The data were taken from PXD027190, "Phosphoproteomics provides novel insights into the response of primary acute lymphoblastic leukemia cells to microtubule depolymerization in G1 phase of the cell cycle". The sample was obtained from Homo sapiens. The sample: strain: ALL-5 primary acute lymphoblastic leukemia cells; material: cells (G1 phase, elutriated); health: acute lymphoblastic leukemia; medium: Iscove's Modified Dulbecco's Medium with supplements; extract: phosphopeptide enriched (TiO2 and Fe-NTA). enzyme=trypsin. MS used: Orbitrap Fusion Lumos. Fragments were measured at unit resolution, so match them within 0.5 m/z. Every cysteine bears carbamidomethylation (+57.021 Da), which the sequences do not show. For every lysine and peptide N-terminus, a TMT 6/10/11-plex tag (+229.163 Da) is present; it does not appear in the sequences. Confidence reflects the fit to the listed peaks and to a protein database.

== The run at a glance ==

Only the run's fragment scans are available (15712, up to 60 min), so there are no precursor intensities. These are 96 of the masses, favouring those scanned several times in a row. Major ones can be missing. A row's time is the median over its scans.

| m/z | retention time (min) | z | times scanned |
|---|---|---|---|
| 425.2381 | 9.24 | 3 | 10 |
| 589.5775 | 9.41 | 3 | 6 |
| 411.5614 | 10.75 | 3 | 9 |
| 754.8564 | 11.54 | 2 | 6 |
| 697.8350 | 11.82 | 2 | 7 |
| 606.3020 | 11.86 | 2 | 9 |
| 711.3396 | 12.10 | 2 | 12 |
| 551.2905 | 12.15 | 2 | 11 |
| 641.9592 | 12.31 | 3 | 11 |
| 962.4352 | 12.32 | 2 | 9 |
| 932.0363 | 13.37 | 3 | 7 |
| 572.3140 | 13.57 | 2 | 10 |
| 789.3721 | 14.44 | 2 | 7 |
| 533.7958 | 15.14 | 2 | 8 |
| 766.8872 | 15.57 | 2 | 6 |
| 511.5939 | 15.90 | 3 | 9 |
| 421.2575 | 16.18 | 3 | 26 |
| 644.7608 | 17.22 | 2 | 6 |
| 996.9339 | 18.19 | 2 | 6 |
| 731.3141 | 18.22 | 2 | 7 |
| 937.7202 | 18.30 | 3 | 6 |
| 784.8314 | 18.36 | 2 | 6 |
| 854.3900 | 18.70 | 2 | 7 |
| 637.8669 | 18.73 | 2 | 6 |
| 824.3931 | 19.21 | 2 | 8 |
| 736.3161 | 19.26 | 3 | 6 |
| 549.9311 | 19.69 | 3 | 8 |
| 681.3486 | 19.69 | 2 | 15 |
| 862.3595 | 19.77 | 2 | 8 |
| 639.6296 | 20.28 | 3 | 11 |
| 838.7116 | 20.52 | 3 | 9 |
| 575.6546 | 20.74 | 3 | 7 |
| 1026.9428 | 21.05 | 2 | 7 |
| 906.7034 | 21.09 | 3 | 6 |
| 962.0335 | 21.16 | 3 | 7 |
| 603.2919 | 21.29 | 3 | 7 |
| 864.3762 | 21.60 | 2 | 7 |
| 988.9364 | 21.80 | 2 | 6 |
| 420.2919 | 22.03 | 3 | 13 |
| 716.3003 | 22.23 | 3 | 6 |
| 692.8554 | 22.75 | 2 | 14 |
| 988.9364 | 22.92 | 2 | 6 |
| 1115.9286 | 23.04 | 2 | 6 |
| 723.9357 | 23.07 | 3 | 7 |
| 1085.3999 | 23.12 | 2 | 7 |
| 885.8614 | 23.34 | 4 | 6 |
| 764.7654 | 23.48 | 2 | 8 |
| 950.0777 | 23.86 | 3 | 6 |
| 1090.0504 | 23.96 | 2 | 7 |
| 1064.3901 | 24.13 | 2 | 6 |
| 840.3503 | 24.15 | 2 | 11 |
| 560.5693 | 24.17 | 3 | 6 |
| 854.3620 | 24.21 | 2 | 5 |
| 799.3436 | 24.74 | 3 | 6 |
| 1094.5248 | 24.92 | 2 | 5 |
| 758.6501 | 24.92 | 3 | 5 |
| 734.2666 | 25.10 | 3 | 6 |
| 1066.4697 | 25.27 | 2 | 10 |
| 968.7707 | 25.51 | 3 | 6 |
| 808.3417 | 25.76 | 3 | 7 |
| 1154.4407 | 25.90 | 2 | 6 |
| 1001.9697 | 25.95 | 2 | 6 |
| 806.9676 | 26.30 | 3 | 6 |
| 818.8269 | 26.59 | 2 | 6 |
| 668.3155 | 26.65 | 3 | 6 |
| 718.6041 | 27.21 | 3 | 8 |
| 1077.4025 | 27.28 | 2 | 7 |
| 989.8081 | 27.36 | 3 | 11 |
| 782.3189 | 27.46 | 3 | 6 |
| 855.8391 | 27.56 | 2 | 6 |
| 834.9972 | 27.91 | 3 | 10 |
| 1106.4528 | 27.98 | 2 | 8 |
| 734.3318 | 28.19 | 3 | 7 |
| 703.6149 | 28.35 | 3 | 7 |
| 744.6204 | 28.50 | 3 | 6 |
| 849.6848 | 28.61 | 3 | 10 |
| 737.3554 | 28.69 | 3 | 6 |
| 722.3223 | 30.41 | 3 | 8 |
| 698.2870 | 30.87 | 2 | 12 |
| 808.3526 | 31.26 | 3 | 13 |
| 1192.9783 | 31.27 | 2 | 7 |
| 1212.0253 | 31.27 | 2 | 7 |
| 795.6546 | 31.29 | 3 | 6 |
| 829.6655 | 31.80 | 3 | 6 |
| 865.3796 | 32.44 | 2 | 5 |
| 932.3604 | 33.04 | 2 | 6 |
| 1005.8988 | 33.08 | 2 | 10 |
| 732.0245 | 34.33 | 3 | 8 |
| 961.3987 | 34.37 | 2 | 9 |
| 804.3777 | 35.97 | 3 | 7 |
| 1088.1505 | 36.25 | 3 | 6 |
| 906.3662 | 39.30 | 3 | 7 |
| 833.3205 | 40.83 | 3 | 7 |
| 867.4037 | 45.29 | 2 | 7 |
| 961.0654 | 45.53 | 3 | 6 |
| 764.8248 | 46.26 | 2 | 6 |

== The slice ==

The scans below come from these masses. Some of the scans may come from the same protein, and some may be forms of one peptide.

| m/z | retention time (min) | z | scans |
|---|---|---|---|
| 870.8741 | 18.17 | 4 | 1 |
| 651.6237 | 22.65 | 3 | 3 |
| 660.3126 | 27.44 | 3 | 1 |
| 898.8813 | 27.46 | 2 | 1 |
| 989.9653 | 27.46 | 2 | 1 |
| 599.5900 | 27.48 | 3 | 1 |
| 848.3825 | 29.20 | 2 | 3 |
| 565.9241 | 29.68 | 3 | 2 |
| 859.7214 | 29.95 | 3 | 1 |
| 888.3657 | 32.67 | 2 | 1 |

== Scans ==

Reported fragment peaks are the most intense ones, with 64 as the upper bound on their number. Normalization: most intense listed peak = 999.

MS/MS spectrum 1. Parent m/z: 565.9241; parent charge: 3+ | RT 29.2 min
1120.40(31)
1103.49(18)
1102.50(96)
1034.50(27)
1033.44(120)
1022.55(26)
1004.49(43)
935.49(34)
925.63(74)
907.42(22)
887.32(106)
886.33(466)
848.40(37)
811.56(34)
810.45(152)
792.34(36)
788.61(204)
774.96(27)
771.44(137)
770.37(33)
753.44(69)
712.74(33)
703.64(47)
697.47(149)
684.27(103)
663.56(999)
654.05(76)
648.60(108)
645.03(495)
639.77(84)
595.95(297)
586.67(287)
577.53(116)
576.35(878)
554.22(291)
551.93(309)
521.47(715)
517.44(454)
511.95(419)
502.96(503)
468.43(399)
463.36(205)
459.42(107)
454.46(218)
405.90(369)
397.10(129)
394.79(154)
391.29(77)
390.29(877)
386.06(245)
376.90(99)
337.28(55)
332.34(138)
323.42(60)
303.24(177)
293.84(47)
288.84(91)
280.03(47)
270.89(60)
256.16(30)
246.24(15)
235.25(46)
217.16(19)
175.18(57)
Peak identities: 175.18 y1, 303.24 y2, 390.29 y3, 576.35 y4, 288.84 y4²⁺, 663.56 y5, 332.34 y5²⁺, 810.45 y6, 405.90 y6²⁺, 463.36 y7²⁺, 684.27 b4, 771.44 b5, 886.33 b6, 1033.44 b7, 517.44 b7²⁺, 1120.40 b8, 654.05 b9²⁺, 697.47 b10²⁺, 907.42 y7-H2O, 454.46 y7-H2O²⁺, 753.44 b5-H2O, 394.79 b6-H3PO4²⁺, 935.49 b7-H3PO4, 468.43 b7-H3PO4²⁺, 1022.55 b8-H3PO4, 1102.50 b8-H2O, 511.95 b8-H3PO4²⁺, 551.93 b8-H2O²⁺, 645.03 b9-H2O²⁺, 648.60 b10-H3PO4²⁺, 554.22 b3-NH3 or y9-H2O²⁺, 391.29 y3 isotope, 577.53 y4 isotope, 811.56 y6 isotope, 887.32 b6 isotope, 1034.50 b7 isotope, 1103.49 b8-H2O isotope
Putative peptide: S[Phospho]SSLSDFSWSQR
Estimated confidence: 45%
Other possibilities: SS[Phospho]SLSDFSWSQR (confidence 30%); SSS[Phospho]LSDFSWSQR (confidence 25%)

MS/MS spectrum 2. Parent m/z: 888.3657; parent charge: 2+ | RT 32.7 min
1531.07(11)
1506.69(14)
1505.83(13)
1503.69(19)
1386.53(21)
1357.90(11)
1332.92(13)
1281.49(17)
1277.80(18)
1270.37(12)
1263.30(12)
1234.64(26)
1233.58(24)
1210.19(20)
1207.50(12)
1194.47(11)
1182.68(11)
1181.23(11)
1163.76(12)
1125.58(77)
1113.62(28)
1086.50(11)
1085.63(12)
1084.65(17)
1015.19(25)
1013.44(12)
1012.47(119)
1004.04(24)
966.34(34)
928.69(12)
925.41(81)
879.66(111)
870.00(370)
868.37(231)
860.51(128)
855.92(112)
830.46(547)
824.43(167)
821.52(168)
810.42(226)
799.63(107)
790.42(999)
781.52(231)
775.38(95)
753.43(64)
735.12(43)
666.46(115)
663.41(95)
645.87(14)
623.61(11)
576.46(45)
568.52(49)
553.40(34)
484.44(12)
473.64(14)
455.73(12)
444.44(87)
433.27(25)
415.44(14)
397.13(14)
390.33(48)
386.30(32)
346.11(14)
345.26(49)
Peak identities: 390.33 y3, 576.46 y4, 663.41 y5, 810.42 y6, 925.41 y7, 1012.47 y8, 1125.58 y9, 966.34 b6, 1113.62 b7, 1386.53 b9, 386.30 b2-H3PO4, 553.40 b3-H3PO4, 666.46 b4-H3PO4, 753.43 b5-H3PO4, 868.37 b6-H3PO4, 1503.69 b11-H3PO4, 879.66 prec-H2O²⁺, 1013.44 y8 isotope
Putative peptide: S[Phospho]SS[Phospho]LSDFSWSQR
Estimated confidence: 85%
Other possibilities: SS[Phospho]S[Phospho]LSDFSWSQR (confidence 10%)

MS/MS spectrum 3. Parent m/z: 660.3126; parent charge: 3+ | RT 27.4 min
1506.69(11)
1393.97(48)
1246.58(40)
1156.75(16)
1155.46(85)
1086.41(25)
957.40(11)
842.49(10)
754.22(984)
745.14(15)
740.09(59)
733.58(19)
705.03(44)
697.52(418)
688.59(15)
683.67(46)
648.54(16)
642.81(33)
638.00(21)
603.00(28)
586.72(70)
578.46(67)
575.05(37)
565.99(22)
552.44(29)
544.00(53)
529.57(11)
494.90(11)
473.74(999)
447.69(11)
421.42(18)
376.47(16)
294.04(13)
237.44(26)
Peak identities: 376.47 y1, 473.74 y2, 237.44 y2²⁺, 586.72 y3, 842.49 b5, 1086.41 b7, 544.00 b7²⁺, 1246.58 b8, 697.52 b9²⁺, 1506.69 b10, 754.22 b10²⁺, 575.05 b8-H3PO4²⁺, 705.03 b10-H3PO4²⁺
Putative peptide: QTS[Phospho]TDDECFIPK
Estimated confidence: 55%
Other possibilities: QTST[Phospho]DDECFIPK (confidence 25%); QT[Phospho]STDDECFIPK (confidence 20%)

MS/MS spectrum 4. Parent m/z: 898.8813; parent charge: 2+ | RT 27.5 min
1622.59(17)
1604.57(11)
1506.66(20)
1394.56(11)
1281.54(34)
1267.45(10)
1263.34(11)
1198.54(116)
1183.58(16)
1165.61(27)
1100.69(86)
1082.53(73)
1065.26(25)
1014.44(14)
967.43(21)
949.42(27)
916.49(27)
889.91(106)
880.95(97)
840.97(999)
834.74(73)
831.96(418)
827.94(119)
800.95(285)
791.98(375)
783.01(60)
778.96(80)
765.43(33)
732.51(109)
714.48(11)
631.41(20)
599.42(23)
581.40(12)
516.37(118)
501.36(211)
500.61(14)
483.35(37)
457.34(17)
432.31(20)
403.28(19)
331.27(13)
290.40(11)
Peak identities: 403.28 y3, 516.37 y4, 631.41 y5, 732.51 y6, 1198.54 y10, 331.27 b1, 432.31 b2, 599.42 b3, 1065.26 b7, 1281.54 b9, 1394.56 b10, 916.49 y8-H3PO4, 1100.69 y10-H3PO4, 1267.45 y11-H3PO4, 501.36 b3-H3PO4, 765.43 b5-H2O, 967.43 b7-H3PO4, 1183.58 b9-H3PO4, 889.91 prec-H2O²⁺
Putative peptide: TTS[Phospho]PSS[Phospho]DTDLLDR
Estimated confidence: 70%
Other possibilities: TTS[Phospho]PS[Phospho]SDTDLLDR (confidence 25%)

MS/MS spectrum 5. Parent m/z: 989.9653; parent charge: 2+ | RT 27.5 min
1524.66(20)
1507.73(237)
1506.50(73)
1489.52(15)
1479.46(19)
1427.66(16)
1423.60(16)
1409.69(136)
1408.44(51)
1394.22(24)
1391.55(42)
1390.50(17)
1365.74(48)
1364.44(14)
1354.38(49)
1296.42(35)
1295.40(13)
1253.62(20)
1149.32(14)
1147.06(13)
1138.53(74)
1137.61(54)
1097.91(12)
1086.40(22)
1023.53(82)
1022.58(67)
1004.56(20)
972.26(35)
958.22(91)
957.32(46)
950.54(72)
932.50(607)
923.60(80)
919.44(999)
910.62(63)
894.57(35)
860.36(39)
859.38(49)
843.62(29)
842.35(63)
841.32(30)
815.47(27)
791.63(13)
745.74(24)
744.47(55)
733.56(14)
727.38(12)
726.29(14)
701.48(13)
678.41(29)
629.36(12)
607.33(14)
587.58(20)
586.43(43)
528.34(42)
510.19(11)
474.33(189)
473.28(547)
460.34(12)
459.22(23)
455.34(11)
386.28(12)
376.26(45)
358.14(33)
Peak identities: 376.26 y1, 473.28 y2, 586.43 y3, 1022.58 y6, 1137.61 y7, 358.14 b1, 459.22 b2, 842.35 b5, 957.32 b6, 1086.40 b7, 1506.50 b10, 455.34 y2-H2O, 1004.56 y6-H2O, 528.34 b3-H3PO4, 629.36 b4-H3PO4, 744.47 b5-H3PO4, 859.38 b6-H3PO4, 474.33 y2 isotope, 587.58 y3 isotope
Putative peptide: QTS[Phospho]TDDECFIPK
Estimated confidence: 85%
Other possibilities: QTST[Phospho]DDECFIPK (confidence 10%); QT[Phospho]STDDECFIPK (confidence 5%)

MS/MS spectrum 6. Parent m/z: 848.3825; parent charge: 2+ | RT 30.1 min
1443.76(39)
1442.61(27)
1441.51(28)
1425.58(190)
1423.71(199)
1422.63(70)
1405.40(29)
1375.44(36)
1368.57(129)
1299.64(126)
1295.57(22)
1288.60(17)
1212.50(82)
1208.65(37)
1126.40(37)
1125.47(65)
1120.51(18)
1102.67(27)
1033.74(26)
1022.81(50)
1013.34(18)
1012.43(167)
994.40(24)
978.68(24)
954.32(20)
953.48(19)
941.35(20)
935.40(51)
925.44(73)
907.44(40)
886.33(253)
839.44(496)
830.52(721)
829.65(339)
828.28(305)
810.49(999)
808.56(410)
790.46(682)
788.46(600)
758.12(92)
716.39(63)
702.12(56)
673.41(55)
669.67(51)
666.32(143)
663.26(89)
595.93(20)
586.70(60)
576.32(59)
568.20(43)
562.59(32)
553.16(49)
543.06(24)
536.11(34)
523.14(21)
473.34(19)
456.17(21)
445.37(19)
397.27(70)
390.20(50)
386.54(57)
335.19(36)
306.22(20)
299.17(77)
Against scan 2, this peptide measures about 79.97 Da lighter. The peaks in common include scan 2's y3, y4, y5, y6, y7, y8 and y9. Moved by the same mass: scan 2's b6 to 886.33.
Peak identities: 390.20 y3, 576.32 y4, 663.26 y5, 810.49 y6, 925.44 y7, 1012.43 y8, 1125.47 y9, 1212.50 y10, 1299.64 y11, 397.27 b1, 886.33 b6, 1120.51 b8, 907.44 y7-H2O, 994.40 y8-H2O, 473.34 b3-H3PO4, 553.16 b3-H2O, 666.32 b4-H2O, 673.41 b5-H3PO4, 788.46 b6-H3PO4, 935.40 b7-H3PO4, 1208.65 b9-H3PO4, 1288.60 b9-H2O, 1295.57 b10-H3PO4, 1375.44 b10-H2O, 1423.71 b11-H3PO4, 456.17 a2, 839.44 prec-H2O²⁺, 1013.34 y8 isotope, 1126.40 y9 isotope
Putative peptide: S[Phospho]SSLSDFSWSQR
Estimated confidence: 98%

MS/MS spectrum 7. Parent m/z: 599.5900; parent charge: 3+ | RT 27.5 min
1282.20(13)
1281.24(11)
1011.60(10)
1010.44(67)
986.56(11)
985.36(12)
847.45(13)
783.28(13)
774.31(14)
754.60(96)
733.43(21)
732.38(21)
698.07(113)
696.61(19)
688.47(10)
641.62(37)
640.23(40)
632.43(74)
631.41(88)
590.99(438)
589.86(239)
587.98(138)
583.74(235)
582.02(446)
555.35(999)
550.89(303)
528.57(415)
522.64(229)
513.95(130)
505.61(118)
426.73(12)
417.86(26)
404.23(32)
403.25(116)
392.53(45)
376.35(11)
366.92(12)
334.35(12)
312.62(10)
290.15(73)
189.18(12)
Peak identities: 290.15 y2, 403.25 y3, 631.41 y5, 732.38 y6, 847.45 y7, 392.53 b5²⁺, 583.74 b8²⁺, 641.62 b9²⁺, 698.07 b10²⁺, 754.60 b11²⁺, 590.99 y10-H2O²⁺, 550.89 y10-H3PO4²⁺ or y9²⁺
Putative peptide: TTS[Phospho]PSS[Phospho]DTDLLDR
Estimated confidence: 65%
Other possibilities: TTS[Phospho]PS[Phospho]SDTDLLDR (confidence 5%); TT[Phospho]SPSS[Phospho]DTDLLDR (confidence 5%); TTSPS[Phospho]S[Phospho]DTDLLDR (confidence 5%)

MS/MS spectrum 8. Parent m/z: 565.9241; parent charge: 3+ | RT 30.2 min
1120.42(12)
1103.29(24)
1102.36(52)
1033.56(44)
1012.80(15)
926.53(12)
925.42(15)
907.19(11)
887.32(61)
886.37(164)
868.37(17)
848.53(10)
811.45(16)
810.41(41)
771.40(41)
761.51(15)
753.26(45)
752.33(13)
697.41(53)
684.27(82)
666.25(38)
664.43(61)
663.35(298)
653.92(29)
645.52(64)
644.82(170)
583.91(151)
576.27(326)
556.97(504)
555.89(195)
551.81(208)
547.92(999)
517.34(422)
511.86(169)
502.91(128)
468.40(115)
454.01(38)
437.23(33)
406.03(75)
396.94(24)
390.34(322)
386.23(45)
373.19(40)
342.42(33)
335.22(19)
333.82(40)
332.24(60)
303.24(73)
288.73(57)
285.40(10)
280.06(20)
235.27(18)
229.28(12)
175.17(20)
The same neutral mass as scan 6, at another charge and at about the same time. A modification may sit on another residue here, which would move the fragments between the two sites. Shared peaks include scan 6's b6, y3, y4, y5, y6 and y7.
Peak identities: 175.17 y1, 303.24 y2, 390.34 y3, 576.27 y4, 288.73 y4²⁺, 663.35 y5, 332.24 y5²⁺, 810.41 y6, 925.42 y7, 684.27 b4, 771.40 b5, 886.37 b6, 1033.56 b7, 517.34 b7²⁺, 653.92 b9²⁺, 697.41 b10²⁺, 373.19 y3-NH3, 386.23 b2-H3PO4, 666.25 b4-H2O, 753.26 b5-H2O, 468.40 b7-H3PO4²⁺, 511.86 b8-H3PO4²⁺, 551.81 b8-H2O²⁺, 644.82 b9-H2O²⁺, 664.43 y5 isotope, 811.45 y6 isotope, 887.32 b6 isotope
Putative peptide: SS[Phospho]SLSDFSWSQR
Estimated confidence: 55%
Other possibilities: S[Phospho]SSLSDFSWSQR (confidence 20%); SSS[Phospho]LSDFSWSQR (confidence 20%)

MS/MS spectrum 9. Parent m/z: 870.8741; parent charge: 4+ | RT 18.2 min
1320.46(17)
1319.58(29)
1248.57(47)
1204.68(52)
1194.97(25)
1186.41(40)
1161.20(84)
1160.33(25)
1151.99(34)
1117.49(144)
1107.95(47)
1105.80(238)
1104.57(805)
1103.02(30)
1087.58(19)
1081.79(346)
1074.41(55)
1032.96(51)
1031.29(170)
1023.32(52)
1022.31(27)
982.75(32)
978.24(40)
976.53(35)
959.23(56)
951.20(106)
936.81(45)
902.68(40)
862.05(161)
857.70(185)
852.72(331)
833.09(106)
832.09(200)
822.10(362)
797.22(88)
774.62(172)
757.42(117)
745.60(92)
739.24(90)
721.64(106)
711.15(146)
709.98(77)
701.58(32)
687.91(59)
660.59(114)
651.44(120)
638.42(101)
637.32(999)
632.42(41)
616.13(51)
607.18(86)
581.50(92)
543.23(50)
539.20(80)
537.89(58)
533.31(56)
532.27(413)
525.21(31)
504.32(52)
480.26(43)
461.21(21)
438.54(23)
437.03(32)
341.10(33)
Peak identities: 1204.68 y9, 709.98 y11²⁺, 774.62 y12²⁺, 832.09 y13²⁺, 951.20 y15²⁺, 1031.29 y16²⁺, 721.64 y17³⁺, 461.21 b3, 532.27 b4, 757.42 b6, 1074.41 b9, 581.50 b10²⁺, 1248.57 b11, 504.32 a4, 660.59 y10²⁺ or b12²⁺, 739.24 y18-H2O³⁺ or b6-H2O, 1081.79 y17²⁺ or b19²⁺, 533.31 b4 isotope
Putative peptide: SSGAPQDSDSSATCS[Phospho]ADEVDEAEGGDKNR
Estimated confidence: 60%
Other possibilities: SSGAPQDSDSS[Phospho]ATCSADEVDEAEGGDKNR (confidence 20%); SSGAPQDSDSSAT[Phospho]CSADEVDEAEGGDKNR (confidence 10%); SSGAPQDSDS[Phospho]SATCSADEVDEAEGGDKNR (confidence 5%)

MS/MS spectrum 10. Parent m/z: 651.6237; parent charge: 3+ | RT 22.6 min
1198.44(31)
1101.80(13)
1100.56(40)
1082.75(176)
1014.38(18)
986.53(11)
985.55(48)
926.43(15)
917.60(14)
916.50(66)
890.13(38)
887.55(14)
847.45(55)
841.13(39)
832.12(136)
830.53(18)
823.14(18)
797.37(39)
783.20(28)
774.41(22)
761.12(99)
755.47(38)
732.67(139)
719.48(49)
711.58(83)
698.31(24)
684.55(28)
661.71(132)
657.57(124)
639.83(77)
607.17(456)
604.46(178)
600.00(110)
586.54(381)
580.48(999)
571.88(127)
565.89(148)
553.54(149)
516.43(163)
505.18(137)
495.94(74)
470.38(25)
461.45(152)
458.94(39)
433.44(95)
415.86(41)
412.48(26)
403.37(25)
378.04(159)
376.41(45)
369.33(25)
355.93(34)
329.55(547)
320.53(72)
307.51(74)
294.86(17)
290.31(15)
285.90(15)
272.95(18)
Peak identities: 403.37 y3, 516.43 y4, 732.67 y6, 847.45 y7, 1198.44 y10, 600.00 y10²⁺, 755.47 b4, 553.54 b7²⁺, 661.71 b9²⁺, 719.48 b10²⁺, 832.12 b12²⁺, 890.13 b13²⁺, 916.50 y8-H2O, 1100.56 y10-H3PO4, 470.38 b2-NH3, 657.57 b4-H3PO4, 329.55 b4-H3PO4²⁺, 461.45 b6-H3PO4²⁺, 505.18 b7-H3PO4²⁺, 783.20 b12-H3PO4²⁺, 841.13 b13-H3PO4²⁺, 378.04 b5-H3PO4²⁺ or b4²⁺, 917.60 y8-H2O isotope
Putative peptide: RTTS[Phospho]PS[Phospho]SDTDLLDR
Estimated confidence: 50%
Other possibilities: RTTS[Phospho]PSS[Phospho]DTDLLDR (confidence 40%)

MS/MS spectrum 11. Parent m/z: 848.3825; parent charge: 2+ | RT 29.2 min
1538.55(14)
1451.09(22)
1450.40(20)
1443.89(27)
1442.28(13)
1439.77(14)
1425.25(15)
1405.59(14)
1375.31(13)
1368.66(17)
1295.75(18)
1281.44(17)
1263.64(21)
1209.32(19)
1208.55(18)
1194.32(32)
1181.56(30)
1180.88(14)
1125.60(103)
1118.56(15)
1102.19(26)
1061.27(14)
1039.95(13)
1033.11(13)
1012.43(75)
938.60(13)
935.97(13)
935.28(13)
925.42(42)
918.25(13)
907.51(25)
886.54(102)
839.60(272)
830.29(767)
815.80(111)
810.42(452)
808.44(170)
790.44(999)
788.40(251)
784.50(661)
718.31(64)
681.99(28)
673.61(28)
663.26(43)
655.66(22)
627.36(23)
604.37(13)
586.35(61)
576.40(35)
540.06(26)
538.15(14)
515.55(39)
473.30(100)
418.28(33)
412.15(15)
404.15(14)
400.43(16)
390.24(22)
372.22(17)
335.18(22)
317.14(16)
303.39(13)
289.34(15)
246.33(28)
The same precursor as scan 6. A modification may sit on another residue here, which would move the fragments between the two sites. The peaks in common include scan 6's b6, y3, y4, y5, y6, y7, y8 and y9.
Peak identities: 390.24 y3, 576.40 y4, 663.26 y5, 810.42 y6, 925.42 y7, 1012.43 y8, 1125.60 y9, 886.54 b6, 907.51 y7-H2O, 473.30 b3-H3PO4, 586.35 b4-H3PO4, 788.40 b6-H3PO4, 1208.55 b9-H3PO4, 839.60 prec-H2O²⁺
Putative peptide: SSS[Phospho]LSDFSWSQR
Estimated confidence: 90%

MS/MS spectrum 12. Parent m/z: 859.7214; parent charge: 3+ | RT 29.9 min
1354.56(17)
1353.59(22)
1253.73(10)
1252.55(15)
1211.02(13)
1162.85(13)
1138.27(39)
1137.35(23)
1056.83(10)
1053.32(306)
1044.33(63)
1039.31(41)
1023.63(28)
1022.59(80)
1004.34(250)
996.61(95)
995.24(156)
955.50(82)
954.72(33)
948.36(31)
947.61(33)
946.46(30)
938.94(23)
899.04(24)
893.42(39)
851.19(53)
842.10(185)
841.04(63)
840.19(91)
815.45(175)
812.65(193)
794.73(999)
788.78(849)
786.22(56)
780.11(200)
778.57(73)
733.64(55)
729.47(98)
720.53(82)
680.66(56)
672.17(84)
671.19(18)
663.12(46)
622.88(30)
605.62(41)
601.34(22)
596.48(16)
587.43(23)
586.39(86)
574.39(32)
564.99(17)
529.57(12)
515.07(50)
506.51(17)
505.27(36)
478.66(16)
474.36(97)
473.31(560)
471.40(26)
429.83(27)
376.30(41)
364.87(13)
Compared with scan 5, this peptide measures about 598.23 Da heavier. The peaks in common include that scan's y1, y2, y3 and y6.
Peak identities: 376.30 y1, 473.31 y2, 586.39 y3, 893.42 y5, 1022.59 y6, 1252.55 y8, 1353.59 y9, 505.27 b3, 720.53 b10²⁺, 996.61 b14²⁺, 1053.32 b15²⁺, 574.39 b4-H3PO4, 429.83 b6-H3PO4²⁺, 729.47 b11-H3PO4²⁺, 947.61 b14-H3PO4²⁺, 1004.34 b15-H3PO4²⁺, 672.17 b4 or b10-H3PO4²⁺, 474.36 y2 isotope, 587.43 y3 isotope, 1023.63 y6 isotope, 1253.73 y8 isotope, 1354.56 y9 isotope
Putative peptide: GAFS[Phospho]RQTS[Phospho]TDDECFIPK
Estimated confidence: 80%
Other possibilities: GAFS[Phospho]RQT[Phospho]STDDECFIPK (confidence 10%); GAFS[Phospho]RQTST[Phospho]DDECFIPK (confidence 5%)

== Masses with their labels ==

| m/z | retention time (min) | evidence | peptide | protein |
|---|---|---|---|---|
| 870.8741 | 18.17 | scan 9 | SSGAPQDSDSSATCS[Phospho]ADEVDEAEGGDKNR (site uncertain) | NCOR2 |
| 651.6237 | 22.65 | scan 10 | RTTS[Phospho]PS[Phospho]SDTDLLDR (site uncertain) | PHF12 |
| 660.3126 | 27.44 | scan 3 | QTS[Phospho]TDDECFIPK (site uncertain) | CYTIP |
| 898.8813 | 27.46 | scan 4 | TTS[Phospho]PSS[Phospho]DTDLLDR (site uncertain) | PHF12 |
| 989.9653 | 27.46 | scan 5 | QTS[Phospho]TDDECFIPK (site uncertain) | CYTIP |
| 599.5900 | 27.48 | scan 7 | TTS[Phospho]PSS[Phospho]DTDLLDR (site uncertain) | PHF12 |
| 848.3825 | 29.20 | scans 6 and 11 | S[Phospho]SSLSDFSWSQR | CYTIP |
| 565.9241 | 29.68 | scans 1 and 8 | SS[Phospho]SLSDFSWSQR (site uncertain) | CYTIP |
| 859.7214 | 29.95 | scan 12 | GAFS[Phospho]RQTS[Phospho]TDDECFIPK (site uncertain) | CYTIP |
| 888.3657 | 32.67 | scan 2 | S[Phospho]SS[Phospho]LSDFSWSQR (site uncertain) | CYTIP |

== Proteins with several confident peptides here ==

- Scans 1, 2, 3, 5, 6, 8, 11 and 12: 3 peptides of Cytohesin-interacting protein (CYTIP, O60759). These scans cover residues 64-75 and 272-288 of its 359 residues.
- Scans 4, 7 and 10: 2 peptides of PHD finger protein 12 (PHF12, Q96QT6). These scans cover residues 128-141 of its 1004 residues.